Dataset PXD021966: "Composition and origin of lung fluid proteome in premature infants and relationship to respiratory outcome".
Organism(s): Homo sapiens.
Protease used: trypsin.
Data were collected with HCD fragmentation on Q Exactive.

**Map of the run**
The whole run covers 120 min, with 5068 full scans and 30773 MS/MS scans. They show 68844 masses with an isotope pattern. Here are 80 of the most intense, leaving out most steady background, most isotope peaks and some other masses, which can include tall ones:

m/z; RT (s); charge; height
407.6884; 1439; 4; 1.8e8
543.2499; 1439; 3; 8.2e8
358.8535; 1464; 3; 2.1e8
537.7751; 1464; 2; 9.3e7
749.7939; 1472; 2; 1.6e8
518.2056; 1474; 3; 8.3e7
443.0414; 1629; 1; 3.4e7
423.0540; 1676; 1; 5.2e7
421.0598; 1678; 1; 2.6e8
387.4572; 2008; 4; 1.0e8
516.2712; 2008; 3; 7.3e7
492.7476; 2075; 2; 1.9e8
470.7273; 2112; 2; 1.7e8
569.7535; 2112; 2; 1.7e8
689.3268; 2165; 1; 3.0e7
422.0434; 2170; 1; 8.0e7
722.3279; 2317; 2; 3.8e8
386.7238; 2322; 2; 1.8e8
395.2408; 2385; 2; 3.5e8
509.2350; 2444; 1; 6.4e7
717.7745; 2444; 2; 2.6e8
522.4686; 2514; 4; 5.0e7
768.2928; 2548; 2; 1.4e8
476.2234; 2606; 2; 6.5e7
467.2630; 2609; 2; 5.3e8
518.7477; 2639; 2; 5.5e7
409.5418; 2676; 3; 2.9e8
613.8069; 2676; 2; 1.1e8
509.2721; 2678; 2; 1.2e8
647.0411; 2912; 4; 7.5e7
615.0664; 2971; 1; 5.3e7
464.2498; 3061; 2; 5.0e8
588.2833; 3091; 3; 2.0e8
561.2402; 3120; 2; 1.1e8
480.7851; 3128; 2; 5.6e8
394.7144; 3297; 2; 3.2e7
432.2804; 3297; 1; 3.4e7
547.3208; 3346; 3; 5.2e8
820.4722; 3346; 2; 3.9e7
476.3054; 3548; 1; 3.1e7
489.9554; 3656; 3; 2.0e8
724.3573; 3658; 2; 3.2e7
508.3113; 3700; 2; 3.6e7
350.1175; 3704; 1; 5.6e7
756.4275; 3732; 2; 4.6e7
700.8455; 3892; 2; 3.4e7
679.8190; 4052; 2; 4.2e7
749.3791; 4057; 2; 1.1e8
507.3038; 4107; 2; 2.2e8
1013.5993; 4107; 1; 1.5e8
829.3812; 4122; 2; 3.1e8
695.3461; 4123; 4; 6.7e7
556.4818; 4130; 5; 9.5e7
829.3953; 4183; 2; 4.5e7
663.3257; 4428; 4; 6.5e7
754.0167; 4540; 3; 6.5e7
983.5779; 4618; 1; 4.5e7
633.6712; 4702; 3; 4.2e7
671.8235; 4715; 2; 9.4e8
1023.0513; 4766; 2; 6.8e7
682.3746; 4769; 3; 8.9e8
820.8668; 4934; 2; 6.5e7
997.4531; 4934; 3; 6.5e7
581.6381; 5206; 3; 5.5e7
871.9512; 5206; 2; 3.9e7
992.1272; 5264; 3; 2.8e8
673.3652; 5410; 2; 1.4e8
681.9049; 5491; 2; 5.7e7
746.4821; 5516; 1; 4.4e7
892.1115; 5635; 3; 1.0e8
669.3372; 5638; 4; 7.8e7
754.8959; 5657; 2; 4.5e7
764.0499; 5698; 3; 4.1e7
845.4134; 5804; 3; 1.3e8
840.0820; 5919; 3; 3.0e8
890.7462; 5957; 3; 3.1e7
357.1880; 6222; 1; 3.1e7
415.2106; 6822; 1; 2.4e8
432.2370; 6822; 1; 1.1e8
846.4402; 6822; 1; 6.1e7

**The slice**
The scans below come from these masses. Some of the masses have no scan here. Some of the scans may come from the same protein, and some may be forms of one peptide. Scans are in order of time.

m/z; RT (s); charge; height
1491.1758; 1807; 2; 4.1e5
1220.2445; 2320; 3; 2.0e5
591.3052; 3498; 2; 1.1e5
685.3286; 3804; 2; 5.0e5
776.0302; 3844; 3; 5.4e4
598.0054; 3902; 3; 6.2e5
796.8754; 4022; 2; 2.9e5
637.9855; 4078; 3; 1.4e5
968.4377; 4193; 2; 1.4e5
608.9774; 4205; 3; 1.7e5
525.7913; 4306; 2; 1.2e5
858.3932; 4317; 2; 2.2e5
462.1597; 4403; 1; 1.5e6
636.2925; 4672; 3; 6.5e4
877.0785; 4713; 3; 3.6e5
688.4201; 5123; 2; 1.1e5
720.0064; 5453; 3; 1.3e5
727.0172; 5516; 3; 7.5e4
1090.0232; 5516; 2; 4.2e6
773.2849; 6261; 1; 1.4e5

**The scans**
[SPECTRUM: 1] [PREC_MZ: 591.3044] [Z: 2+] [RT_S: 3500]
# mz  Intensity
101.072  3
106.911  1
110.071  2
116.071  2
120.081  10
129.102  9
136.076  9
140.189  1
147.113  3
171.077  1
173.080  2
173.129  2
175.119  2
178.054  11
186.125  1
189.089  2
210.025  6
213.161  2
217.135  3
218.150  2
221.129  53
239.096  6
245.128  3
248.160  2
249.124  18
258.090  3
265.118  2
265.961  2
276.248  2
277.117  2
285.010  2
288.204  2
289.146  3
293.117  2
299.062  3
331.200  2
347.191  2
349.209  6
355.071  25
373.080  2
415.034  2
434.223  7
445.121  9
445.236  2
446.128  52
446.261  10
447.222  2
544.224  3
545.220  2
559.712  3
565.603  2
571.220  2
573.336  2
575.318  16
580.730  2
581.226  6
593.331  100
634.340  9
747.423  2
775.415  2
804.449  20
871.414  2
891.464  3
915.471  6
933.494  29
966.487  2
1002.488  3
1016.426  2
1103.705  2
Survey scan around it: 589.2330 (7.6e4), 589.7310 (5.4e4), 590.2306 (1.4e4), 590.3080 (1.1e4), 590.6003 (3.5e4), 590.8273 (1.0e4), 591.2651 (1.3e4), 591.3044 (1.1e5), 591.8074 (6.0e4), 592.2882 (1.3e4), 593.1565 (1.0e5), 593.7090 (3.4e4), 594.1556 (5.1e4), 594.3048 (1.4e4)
Annotated peaks:
mz,ion
147.113,y1 +K
218.150,y2 +A
347.191,y3 +E
434.223,y4 +S
634.340,y6 +SL
747.423,y7 +L
804.449,y8 +G
933.494,y9 +E
249.124,b2 +TF
129.102,y1-H2O
915.471,y9-H2O
221.129,a2
447.222,int(FEGL)
120.081,immonium F
Suggested sequence: TFEGLSLSEAK
Confidence in the match: 0.99
Not ruled out: none found

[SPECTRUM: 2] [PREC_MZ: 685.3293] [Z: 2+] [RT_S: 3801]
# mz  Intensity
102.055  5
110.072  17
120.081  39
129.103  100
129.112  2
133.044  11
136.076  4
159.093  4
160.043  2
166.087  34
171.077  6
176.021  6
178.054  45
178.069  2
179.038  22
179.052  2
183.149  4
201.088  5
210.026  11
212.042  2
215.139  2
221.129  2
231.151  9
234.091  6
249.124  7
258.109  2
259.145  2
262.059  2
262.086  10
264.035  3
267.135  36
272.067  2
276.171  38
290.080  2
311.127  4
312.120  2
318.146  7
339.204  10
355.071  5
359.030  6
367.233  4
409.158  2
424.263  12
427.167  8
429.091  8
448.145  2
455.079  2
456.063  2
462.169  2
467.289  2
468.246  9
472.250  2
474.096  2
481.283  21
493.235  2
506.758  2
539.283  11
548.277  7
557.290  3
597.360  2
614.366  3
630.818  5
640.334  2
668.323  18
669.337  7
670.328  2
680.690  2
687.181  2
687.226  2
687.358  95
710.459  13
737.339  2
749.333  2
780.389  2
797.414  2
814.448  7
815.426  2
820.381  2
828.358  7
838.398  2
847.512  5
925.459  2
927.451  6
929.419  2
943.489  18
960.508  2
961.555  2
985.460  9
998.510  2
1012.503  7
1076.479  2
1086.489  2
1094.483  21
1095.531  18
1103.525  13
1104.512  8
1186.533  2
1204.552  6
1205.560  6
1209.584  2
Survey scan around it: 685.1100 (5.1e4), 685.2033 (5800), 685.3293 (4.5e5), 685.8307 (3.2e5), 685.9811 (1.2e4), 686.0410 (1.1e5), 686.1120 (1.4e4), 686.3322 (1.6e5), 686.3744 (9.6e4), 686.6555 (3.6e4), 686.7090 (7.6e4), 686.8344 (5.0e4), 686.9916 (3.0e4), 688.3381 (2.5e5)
Annotated peaks:
mz,ion
166.087,y1 +F
267.135,y2 +T
427.167,y3 +C[Carbamidomethyl]
1094.483,y9
276.171,b2 +FK
614.366,b5 +PLQ
814.448,b7 +EA
943.489,b8 +E
472.250,b8++
1103.525,b9 +C[Carbamidomethyl]
249.124,y2-H2O
409.158,y3-H2O
1076.479,y9-H2O
1205.560,y10-NH3
259.145,b2-NH3
797.414,b7-NH3
1086.489,b9-NH3
339.204,int(PLQ)
462.169,int(AEC[Carbamidomethyl]T)
468.246,int(PLQE)
539.283,int(PLQEA)
668.323,int(PLQEAE)
102.055,immonium E
120.081,immonium F
133.044,immonium C(cam)
Suggested sequence: FKPLQEAEC[Carbamidomethyl]TF
Confidence in the match: 0.99
Not ruled out: none found

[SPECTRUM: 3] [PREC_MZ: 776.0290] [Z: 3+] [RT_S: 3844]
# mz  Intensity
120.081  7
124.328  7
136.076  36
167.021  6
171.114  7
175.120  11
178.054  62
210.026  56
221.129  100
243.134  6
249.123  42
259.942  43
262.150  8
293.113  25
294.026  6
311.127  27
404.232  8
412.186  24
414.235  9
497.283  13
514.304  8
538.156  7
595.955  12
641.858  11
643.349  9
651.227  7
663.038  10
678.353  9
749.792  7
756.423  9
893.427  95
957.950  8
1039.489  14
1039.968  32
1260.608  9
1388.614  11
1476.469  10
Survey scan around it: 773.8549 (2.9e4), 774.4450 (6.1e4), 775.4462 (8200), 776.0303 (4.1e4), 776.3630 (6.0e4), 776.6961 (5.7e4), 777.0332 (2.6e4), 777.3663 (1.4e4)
Annotated peaks:
mz,ion
175.120,y1 +R
262.150,y2 +S
678.353,y6
1260.608,y11
893.427,y16++
957.950,y17++ +E
1039.489,y18++ +Y
249.123,b2 +TF
412.186,b3 +Y
221.129,a2
243.134,int(EI)
293.113,int(YE)
120.081,immonium F
136.076,immonium Y
Suggested sequence: TFYEPGEEITYSCKPGYVSR
Confidence in the match: 0.90
Not ruled out: none found

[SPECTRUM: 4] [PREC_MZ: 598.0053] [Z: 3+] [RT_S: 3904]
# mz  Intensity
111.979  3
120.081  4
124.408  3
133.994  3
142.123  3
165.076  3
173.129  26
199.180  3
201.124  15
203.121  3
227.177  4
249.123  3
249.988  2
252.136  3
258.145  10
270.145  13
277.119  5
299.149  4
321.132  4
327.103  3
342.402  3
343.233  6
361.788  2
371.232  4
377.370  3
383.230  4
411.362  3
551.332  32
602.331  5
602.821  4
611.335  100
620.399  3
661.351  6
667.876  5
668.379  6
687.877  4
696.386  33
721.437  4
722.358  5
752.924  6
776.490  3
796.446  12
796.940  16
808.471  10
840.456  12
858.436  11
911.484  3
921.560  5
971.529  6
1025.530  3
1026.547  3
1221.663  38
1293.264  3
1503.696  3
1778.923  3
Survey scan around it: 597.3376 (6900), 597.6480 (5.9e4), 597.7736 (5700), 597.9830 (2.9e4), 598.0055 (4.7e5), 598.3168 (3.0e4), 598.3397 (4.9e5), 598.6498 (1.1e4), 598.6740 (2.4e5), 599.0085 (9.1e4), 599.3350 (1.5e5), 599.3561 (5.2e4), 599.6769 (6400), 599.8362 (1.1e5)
Annotated peaks:
mz,ion
661.351,y6
911.484,y8 +HL
1025.530,y9 +N
1221.663,y11 +PV
611.335,y11++
667.876,y12++ +I
696.386,y13++ +G
752.924,y14++ +L
796.446,y15++ +S
201.124,b2 +LS
258.145,y2-NH3
602.331,y11-H2O++
602.821,y11-NH3++
687.877,y13-NH3++
270.145,b3-H2O
383.230,b4-H2O
173.129,a2
199.180,int(LI-CO)
227.177,int(LI)
371.232,int(SLGI)
668.379,y12++ M+1
796.940,y15++ M+1
Suggested sequence: LSSLGIPVNHLIEGSQK
Confidence in the match: 0.99
Not ruled out: none found

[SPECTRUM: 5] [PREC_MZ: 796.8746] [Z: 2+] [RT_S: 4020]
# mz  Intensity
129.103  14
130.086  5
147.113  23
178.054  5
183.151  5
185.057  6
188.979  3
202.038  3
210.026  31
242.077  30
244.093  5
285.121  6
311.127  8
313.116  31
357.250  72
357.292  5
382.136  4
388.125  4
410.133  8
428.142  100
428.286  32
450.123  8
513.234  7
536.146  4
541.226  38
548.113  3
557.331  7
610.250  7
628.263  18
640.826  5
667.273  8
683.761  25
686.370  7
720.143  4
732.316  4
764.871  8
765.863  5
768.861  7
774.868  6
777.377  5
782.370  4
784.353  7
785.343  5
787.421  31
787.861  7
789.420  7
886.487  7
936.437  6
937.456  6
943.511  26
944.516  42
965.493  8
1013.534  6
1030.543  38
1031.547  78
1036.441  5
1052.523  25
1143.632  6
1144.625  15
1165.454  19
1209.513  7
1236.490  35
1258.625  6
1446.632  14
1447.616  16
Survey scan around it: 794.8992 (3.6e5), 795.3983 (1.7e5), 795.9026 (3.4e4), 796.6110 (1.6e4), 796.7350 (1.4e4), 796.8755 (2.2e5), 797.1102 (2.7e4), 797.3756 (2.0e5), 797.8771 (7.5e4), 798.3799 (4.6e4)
Annotated peaks: none made
Suggested sequence: none found

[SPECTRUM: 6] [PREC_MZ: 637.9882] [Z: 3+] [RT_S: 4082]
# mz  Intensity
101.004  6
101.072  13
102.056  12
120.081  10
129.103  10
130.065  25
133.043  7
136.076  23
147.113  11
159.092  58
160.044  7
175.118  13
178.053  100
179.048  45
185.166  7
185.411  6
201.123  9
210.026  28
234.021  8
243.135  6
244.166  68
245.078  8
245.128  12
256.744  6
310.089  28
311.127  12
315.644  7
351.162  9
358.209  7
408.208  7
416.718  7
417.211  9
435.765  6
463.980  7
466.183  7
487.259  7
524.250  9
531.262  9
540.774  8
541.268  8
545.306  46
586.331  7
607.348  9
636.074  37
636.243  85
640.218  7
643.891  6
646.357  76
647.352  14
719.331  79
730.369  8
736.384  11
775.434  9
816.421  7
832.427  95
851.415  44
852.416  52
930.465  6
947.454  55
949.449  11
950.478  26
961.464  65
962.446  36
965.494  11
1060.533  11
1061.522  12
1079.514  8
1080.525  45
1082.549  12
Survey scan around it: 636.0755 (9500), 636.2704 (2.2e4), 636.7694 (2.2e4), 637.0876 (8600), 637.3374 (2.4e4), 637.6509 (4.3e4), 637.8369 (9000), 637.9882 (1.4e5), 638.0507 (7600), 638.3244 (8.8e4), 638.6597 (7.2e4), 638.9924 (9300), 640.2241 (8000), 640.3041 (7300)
Annotated peaks:
mz,ion
175.118,y1 +R
545.306,y4 +EQI
646.357,y5 +T
832.427,y6 +W
416.718,y6++
947.454,y7 +D
1060.533,y8 +L
524.250,b5
852.416,b8 +LSQ
965.494,b9 +L
1080.525,b10 +D
540.774,b10++
408.208,y6-NH3++
101.072,immonium Q
102.056,immonium E
159.092,immonium W
Suggested sequence: LGEHSLSQLDWTEQIR
Confidence in the match: 0.90
Not ruled out: none found

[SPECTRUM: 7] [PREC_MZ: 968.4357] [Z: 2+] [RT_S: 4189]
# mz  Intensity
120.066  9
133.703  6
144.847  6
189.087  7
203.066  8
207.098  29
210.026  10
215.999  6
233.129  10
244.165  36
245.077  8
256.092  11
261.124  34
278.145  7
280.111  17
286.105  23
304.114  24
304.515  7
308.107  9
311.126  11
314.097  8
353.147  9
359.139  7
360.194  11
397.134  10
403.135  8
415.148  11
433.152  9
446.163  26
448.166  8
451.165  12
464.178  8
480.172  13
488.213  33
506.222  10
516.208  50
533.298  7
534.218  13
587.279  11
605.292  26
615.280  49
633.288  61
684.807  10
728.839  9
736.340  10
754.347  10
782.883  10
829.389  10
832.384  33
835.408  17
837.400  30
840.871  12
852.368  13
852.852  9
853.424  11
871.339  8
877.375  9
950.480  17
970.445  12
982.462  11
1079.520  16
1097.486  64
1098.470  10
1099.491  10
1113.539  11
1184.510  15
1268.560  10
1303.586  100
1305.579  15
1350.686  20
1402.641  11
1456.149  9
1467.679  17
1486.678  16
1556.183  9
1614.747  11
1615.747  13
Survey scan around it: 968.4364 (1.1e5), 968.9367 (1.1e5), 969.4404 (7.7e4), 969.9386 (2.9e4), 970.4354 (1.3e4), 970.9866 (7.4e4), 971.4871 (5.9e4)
Annotated peaks:
mz,ion
120.066,y1 +T
207.098,y2 +S
451.165,y4 +ED
1303.586,y12
1402.641,y13 +V
534.218,b5
633.288,b6 +V
1113.539,b10
1614.747,b15
189.087,y2-H2O
304.114,y3-H2O
433.152,y4-H2O
256.092,b3-H2O
353.147,b4-H2O
516.208,b5-H2O
615.280,b6-H2O
684.807,b13-H2O++
1467.679,b14-H2O
506.222,a5
605.292,a6
360.194,int(PYV)
1615.747,b15 M+1
Suggested sequence: EGSPYVPVHFDASVEDST
Confidence in the match: 0.90
Not ruled out: none found

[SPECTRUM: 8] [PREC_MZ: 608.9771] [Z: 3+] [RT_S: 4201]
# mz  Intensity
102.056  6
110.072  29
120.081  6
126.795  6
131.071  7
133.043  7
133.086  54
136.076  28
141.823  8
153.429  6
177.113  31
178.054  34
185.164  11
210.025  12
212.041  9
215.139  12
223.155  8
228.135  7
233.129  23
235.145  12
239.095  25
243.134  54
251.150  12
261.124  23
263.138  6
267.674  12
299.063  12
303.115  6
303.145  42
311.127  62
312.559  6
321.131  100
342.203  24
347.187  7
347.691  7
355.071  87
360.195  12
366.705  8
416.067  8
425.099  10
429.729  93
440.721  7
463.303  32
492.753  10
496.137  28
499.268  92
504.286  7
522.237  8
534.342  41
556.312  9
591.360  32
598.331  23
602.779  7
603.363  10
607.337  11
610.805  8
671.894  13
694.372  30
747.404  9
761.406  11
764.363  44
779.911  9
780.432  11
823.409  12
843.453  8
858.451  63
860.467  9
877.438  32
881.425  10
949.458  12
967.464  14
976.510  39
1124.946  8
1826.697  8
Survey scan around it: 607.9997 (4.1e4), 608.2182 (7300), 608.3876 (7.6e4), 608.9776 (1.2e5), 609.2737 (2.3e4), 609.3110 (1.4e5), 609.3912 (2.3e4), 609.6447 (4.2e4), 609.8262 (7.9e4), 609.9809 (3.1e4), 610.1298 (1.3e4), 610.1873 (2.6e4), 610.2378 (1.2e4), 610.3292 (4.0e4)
Annotated peaks:
mz,ion
303.145,y2 +HF
499.268,y4 +PV
598.331,y5 +V
761.406,y6 +Y
858.451,y7 +P
429.729,y7++
251.150,b2 +HI
463.303,b4 +IV
534.342,b5 +A
267.674,b5++
694.372,b6 +C[Carbamidomethyl]
347.691,b6++
823.409,b7 +E
440.721,b8++ +G
967.464,b9 +S
492.753,y9-H2O++
949.458,b9-H2O
223.155,a2
556.312,int(PYVPV)
102.056,immonium E
110.072,immonium H
120.081,immonium F
133.043,immonium C(cam)
136.076,immonium Y
Suggested sequence: HIIVAC[Carbamidomethyl]EGSPYVPVHF
Confidence in the match: 0.99
Not ruled out: none found

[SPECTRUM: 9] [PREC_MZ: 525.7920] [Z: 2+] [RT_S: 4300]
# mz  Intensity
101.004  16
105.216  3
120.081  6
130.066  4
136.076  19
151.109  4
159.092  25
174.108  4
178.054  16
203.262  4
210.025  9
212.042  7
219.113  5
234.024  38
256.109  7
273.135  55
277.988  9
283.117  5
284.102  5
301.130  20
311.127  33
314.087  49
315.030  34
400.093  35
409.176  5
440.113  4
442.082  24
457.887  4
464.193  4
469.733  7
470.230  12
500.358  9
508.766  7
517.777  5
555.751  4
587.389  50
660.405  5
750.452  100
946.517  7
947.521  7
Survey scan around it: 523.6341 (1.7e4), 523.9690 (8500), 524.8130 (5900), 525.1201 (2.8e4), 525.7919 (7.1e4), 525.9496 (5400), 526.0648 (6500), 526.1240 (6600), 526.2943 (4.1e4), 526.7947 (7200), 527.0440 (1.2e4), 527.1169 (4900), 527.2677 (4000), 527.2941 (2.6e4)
Annotated peaks:
mz,ion
500.358,y4
587.389,y5 +S
750.452,y6 +Y
301.130,b2 +NW
464.193,b3 +Y
283.117,b2-H2O
284.102,b2-NH3
273.135,a2
136.076,immonium Y
159.092,immonium W
Suggested sequence: NWYSLVIR
Confidence in the match: 0.90
Not ruled out: none found

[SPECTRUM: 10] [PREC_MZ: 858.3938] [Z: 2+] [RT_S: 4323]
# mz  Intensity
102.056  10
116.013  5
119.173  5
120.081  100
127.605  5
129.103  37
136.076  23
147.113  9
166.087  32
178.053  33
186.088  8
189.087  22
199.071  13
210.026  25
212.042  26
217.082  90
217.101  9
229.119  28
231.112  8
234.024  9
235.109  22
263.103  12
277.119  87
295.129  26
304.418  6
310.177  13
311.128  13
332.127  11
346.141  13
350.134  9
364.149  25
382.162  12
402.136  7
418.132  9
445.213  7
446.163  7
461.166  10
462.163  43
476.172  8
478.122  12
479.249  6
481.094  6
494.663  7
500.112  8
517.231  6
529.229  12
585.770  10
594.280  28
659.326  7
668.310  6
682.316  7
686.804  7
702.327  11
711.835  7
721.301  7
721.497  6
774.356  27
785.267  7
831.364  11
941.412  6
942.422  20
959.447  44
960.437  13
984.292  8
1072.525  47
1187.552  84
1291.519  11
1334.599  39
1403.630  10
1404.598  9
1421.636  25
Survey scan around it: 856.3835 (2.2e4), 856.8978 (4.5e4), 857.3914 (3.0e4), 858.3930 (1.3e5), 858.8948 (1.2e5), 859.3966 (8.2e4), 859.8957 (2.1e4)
Annotated peaks:
mz,ion
166.087,y1 +F
295.129,y2 +E
382.162,y3 +S
529.229,y4 +F
942.422,y8
659.326,b6
774.356,b7 +D
959.447,b9 +GQ
1072.525,b10 +L
1187.552,b11 +D
594.280,b11++
1334.599,b12 +F
1421.636,b13 +S
277.119,y2-H2O
364.149,y3-H2O
585.770,b11-NH3++
1403.630,b13-H2O
702.327,b13-H2O++
186.088,int(GQ)
189.087,int(DT-CO)
199.071,int(DT-H2O)
217.082,int(DT)
229.119,int(LD)
235.109,int(FS)
263.103,int(DF)
350.134,int(DFS)
102.056,immonium E
120.081,immonium F
Suggested sequence: KLDTNSDGQLDFSEF
Confidence in the match: 0.99
Not ruled out: none found

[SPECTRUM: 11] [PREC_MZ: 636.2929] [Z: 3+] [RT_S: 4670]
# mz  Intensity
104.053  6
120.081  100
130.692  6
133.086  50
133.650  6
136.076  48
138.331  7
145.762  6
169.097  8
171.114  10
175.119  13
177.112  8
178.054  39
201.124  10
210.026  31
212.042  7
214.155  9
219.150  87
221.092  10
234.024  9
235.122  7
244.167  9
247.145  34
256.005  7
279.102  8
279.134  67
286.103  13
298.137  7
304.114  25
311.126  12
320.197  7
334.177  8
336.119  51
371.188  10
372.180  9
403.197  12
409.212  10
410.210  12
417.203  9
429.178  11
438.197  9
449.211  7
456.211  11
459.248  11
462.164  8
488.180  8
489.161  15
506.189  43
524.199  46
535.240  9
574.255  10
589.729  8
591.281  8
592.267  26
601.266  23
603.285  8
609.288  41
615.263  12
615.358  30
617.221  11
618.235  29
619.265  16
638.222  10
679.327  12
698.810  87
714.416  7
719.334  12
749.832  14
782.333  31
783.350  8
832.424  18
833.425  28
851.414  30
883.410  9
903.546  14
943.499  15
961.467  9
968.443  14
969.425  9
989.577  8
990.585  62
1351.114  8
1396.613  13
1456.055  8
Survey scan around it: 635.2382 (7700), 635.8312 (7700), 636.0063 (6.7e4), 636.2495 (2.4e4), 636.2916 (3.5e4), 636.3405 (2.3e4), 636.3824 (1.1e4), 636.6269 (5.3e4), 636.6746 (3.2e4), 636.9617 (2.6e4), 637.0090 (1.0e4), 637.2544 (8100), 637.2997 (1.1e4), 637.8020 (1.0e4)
Annotated peaks:
mz,ion
175.119,y1 +R
459.248,y3 +FH
679.327,y5 +GY
782.333,y6 +C
968.443,y8 +SV
1396.613,y12
698.810,y12++
247.145,b2 +FV
410.210,b3 +Y
219.150,a2
429.178,int(PAME)
104.053,immonium M
120.081,immonium F
136.076,immonium Y
Suggested sequence: FVYTPAMESVCGYFHR
Confidence in the match: 0.99
Not ruled out: none found

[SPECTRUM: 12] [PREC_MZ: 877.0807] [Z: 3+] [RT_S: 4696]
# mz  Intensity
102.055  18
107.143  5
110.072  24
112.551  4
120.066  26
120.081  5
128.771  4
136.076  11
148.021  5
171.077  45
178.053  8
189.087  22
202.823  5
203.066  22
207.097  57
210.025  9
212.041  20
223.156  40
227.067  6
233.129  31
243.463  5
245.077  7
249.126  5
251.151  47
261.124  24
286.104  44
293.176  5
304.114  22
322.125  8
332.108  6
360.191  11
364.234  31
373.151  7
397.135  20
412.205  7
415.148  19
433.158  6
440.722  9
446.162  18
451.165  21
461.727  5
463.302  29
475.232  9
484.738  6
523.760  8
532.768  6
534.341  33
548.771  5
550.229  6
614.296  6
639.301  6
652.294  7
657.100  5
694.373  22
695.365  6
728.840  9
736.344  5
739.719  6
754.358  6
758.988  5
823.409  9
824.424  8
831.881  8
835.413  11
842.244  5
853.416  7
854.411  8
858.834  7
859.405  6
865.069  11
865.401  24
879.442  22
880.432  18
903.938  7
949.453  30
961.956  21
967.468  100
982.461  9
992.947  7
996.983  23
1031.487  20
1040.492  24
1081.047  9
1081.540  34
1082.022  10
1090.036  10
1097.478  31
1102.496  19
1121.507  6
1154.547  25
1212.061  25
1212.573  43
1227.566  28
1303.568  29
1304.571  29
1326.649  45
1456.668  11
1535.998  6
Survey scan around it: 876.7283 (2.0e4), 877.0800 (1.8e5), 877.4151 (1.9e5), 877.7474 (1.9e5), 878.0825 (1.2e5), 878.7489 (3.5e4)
Relative to scan 7, this peptide measures about 693.36 Da heavier. The peaks in common include that scan's y1, y2, y4 and y12. Moved by the same mass: scan 7's b5 to 1227.566 (b11 here), b6 to 1326.649 (b12 here).
Annotated peaks:
mz,ion
120.066,y1 +T
207.097,y2 +S
322.125,y3 +D
451.165,y4 +E
550.229,y5 +V
1303.568,y12
652.294,y12++
831.881,y15++ +PYV
251.151,b2 +HI
364.234,b3 +I
463.302,b4 +V
534.341,b5 +A
694.373,b6 +C[Carbamidomethyl]
823.409,b7 +E
412.205,b7++
880.432,b8 +G
440.722,b8++
967.468,b9 +S
532.768,b10++ +P
1227.566,b11 +Y
614.296,b11++
1326.649,b12 +V
903.938,b16++
996.983,b18++ +DA
1040.492,b19++ +S
1090.036,b20++ +V
1154.547,b21++ +E
1212.061,b22++ +D
102.055,y1-H2O
189.087,y2-H2O
304.114,y3-H2O
433.158,y4-H2O
949.453,b9-H2O
475.232,b9-H2O++
523.760,b10-H2O++
1031.487,b19-H2O++
1081.047,b20-H2O++
223.156,a2
203.066,int(DS)
227.067,int(ED-H2O)
233.129,int(PY-CO)
245.077,int(ED)
261.124,int(PY)
332.108,int(EDS)
360.191,int(PYV)
110.072,immonium H
120.081,immonium F
136.076,immonium Y
1212.573,b22++ M+1
1304.571,y12 M+1
Suggested sequence: HIIVAC[Carbamidomethyl]EGSPYVPVHFDASVEDST
Confidence in the match: 0.99
Not ruled out: none found

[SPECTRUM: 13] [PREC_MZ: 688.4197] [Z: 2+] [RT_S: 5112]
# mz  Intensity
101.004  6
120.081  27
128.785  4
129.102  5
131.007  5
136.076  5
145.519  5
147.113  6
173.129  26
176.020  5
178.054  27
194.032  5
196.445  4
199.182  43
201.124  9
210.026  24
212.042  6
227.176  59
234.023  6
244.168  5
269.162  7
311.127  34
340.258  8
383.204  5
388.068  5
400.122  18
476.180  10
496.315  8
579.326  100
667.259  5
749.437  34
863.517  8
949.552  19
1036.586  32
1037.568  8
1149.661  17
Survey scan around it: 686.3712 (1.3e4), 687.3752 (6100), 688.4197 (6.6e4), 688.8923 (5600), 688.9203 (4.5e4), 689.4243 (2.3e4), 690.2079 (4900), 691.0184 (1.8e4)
Annotated peaks:
mz,ion
269.162,y2 +HL
383.204,y3 +N
579.326,y5 +PV
749.437,y7 +GI
949.552,y9 +SL
1036.586,y10 +S
1149.661,y11 +L
227.176,b2 +LL
340.258,b3 +L
496.315,b5-H2O
199.182,a2
173.129,int(LS-CO)
201.124,int(LS)
Suggested sequence: LLLSSLGIPVNHL
Confidence in the match: 0.99
Not ruled out: none found

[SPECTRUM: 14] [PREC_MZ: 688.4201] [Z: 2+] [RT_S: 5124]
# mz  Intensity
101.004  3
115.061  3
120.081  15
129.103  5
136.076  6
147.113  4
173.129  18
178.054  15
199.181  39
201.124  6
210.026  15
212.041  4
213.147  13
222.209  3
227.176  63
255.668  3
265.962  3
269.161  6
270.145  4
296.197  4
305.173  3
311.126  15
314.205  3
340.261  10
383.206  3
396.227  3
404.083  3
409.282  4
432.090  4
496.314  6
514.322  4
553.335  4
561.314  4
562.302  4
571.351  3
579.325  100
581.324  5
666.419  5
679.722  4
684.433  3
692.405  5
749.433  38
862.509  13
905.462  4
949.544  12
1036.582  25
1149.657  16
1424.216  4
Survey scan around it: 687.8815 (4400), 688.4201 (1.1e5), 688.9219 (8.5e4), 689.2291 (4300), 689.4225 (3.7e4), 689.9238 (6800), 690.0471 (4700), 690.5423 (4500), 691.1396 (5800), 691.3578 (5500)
The same precursor as scan 13 and at about the same time. The peaks in common include scan 13's b3, y2, y3, y5, y7, y9, y10 and y11.
Annotated peaks:
mz,ion
269.161,y2 +HL
383.206,y3 +N
579.325,y5 +PV
692.405,y6 +I
749.433,y7 +G
862.509,y8 +L
949.544,y9 +S
1036.582,y10 +S
1149.657,y11 +L
227.176,b2 +LL
340.261,b3 +L
514.322,b5 +SS
684.433,b7 +LG
562.302,y5-NH3
409.282,b4-H2O
496.314,b5-H2O
666.419,b7-H2O
199.181,a2
173.129,int(LS-CO)
201.124,int(LS)
296.197,int(LLS-H2O)
314.205,int(LLS)
Suggested sequence: LLLSSLGIPVNHL
Confidence in the match: 0.99
Not ruled out: none found

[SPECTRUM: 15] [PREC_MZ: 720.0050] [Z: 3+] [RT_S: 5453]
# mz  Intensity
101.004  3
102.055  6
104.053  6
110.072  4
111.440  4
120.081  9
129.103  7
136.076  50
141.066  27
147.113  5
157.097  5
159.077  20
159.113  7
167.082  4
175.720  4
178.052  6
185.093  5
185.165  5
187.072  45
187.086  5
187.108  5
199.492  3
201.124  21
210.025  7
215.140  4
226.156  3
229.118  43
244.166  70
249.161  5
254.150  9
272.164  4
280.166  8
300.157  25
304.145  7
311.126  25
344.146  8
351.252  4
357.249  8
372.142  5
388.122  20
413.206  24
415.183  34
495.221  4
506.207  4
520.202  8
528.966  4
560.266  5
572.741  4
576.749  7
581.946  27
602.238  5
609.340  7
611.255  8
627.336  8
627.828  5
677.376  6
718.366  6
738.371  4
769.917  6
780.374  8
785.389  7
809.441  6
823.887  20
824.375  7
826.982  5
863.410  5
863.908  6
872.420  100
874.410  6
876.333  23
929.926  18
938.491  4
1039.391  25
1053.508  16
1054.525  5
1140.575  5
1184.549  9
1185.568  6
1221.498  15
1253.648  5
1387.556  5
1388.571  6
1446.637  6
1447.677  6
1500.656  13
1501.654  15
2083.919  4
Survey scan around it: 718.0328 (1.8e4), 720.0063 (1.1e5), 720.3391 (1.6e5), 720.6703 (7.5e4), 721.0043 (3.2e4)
Annotated peaks:
mz,ion
147.113,y1 +K
244.166,y2 +P
357.249,y3 +I
609.340,y5 +HD
738.371,y6 +E
938.491,y8 +SL
1053.508,y9 +D
1184.549,y10 +M
1446.637,y12 +DF
780.374,y13++ +L
823.887,y14++ +S
872.420,y15++ +P
929.926,y16++ +D
187.072,b2 +AD
300.157,b3 +L
415.183,b4 +D
129.103,y1-H2O
226.156,y2-H2O
863.410,y15-H2O++
863.908,y15-NH3++
159.077,a2
272.164,a3
157.097,int(PS-CO)
167.082,int(PS-H2O)
185.093,int(PS)
201.124,int(SL)
229.118,int(DL)
344.146,int(DLD)
413.206,int(LDPS)
495.221,int(LEHD)
102.055,immonium E
104.053,immonium M
110.072,immonium H
120.081,immonium F
Suggested sequence: ADLDPSLDFMDSLEHDIPK
Confidence in the match: 0.99
Not ruled out: none found

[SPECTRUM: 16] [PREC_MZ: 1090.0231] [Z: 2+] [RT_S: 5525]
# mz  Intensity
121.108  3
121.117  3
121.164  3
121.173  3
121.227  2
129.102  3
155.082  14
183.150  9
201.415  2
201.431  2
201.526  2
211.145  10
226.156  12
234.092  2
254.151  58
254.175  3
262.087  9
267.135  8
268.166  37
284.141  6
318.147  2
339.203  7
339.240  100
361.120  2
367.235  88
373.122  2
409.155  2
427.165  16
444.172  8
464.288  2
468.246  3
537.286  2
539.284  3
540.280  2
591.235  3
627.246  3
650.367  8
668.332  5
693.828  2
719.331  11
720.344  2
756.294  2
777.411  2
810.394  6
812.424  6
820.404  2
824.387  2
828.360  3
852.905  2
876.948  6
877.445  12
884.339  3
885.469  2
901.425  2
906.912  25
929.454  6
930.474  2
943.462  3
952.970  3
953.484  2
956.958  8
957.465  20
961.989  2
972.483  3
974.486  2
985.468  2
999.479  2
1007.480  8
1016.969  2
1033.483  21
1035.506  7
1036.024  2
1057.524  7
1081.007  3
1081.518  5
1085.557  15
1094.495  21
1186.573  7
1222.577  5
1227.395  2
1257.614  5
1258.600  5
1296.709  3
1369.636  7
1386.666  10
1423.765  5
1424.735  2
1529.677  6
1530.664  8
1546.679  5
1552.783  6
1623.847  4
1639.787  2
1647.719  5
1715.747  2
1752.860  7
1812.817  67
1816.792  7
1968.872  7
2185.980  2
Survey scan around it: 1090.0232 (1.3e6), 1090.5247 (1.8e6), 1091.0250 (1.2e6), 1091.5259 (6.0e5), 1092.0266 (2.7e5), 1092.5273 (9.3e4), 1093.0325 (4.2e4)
Compared with scan 2, this peptide measures about 809.39 Da heavier. Shared peaks include scan 2's y2, y3 and y9. Shifted by that mass, divided by the ion's charge: that scan's b2 to 1085.557 (b9 here), b5 to 1423.765 (b12 here), b7 to 1623.847 (b14 here), b8 to 1752.860 (b15 here), b8++ to 876.948 (b15++ here).
Annotated peaks:
mz,ion
267.135,y2 +TF
427.165,y3 +C[Carbamidomethyl]
627.246,y5 +AE
756.294,y6 +E
884.339,y7 +Q
1094.495,y9 +PL
1222.577,y10 +K
1369.636,y11 +F
1529.677,y12 +C[Carbamidomethyl]
1715.747,y13 +W
1812.817,y14 +P
906.912,y14++
1968.872,y16 +GV
1033.483,y17++ +P
211.145,b2 +IP
268.166,b3 +G
367.235,b4 +V
464.288,b5 +P
650.367,b6 +W
810.394,b7 +C[Carbamidomethyl]
957.465,b8 +F
1085.557,b9 +K
1423.765,b12 +PLQ
1552.783,b13 +E
1623.847,b14 +A
812.424,b14++
1752.860,b15 +E
876.948,b15++
956.958,b16++ +C[Carbamidomethyl]
1007.480,b17++ +T
409.155,y3-H2O
183.150,a2
339.240,a4
1081.007,precursor-H2O++
1081.518,precursor-NH3++
155.082,int(PG)
226.156,int(KP)
234.092,int(C[Carbamidomethyl]T-CO)
254.151,int(PGV)
262.087,int(C[Carbamidomethyl]T)
284.141,int(PW)
339.203,int(PLQ)
361.120,int(AEC[Carbamidomethyl])
444.172,int(PWC[Carbamidomethyl])
468.246,int(PLQE)
537.286,int(PGVPW)
539.284,int(PLQEA)
591.235,int(PWC[Carbamidomethyl]F)
719.331,int(PWC[Carbamidomethyl]FK)
877.445,b15++ M+1
Suggested sequence: IPGVPWC[Carbamidomethyl]FKPLQEAEC[Carbamidomethyl]TF
Confidence in the match: 0.99
Not ruled out: none found

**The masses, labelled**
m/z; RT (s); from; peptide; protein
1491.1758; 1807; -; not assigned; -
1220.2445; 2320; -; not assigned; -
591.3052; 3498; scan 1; TFEGLSLSEAK; RSPH9
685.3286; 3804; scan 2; FKPLQEAEC[Carbamidomethyl]TF; TFF3
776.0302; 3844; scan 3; TFYEPGEEITYSCKPGYVSR; APOH
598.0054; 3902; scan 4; LSSLGIPVNHLIEGSQK; SCGB3A1
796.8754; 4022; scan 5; not assigned; -
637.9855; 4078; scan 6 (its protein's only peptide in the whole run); LGEHSLSQLDWTEQIR; KLK12 (rests on one peptide)
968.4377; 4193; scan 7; EGSPYVPVHFDASVEDST; RNASE1
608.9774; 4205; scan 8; HIIVAC[Carbamidomethyl]EGSPYVPVHF; RNASE1
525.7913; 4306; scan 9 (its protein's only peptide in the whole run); NWYSLVIR; SLC15A2 (rests on one peptide)
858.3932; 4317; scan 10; KLDTNSDGQLDFSEF; S100A11
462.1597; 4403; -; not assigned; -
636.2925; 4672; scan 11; FVYTPAMESVCGYFHR; TIMP1
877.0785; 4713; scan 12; HIIVAC[Carbamidomethyl]EGSPYVPVHFDASVEDST; RNASE1
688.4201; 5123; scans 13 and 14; LLLSSLGIPVNHL; SCGB3A1
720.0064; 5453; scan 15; ADLDPSLDFMDSLEHDIPK; RSPH9
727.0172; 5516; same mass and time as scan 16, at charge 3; IPGVPWC[Carbamidomethyl]FKPLQEAEC[Carbamidomethyl]TF; TFF3
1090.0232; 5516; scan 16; IPGVPWC[Carbamidomethyl]FKPLQEAEC[Carbamidomethyl]TF; TFF3
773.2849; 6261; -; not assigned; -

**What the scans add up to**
- Scans 1 and 15: 2 peptides of Radial spoke head protein 9 homolog (RSPH9, Q9H1X1). These scans cover residues 172-182 and 205-223 of its 276 residues.
- Scans 2 and 16: 2 peptides of Trefoil factor 3 (TFF3, Q07654). These scans cover residues 63-80 of its 80 residues.
- Scans 4, 13 and 14: 2 peptides of Secretoglobin family 3A member 1 (SCGB3A1, Q96QR1). These scans cover residues 59-77 of its 104 residues.
- Scans 7, 8 and 12: 3 peptides of Ribonuclease pancreatic (RNASE1, P07998). These scans cover residues 133-156 of its 156 residues.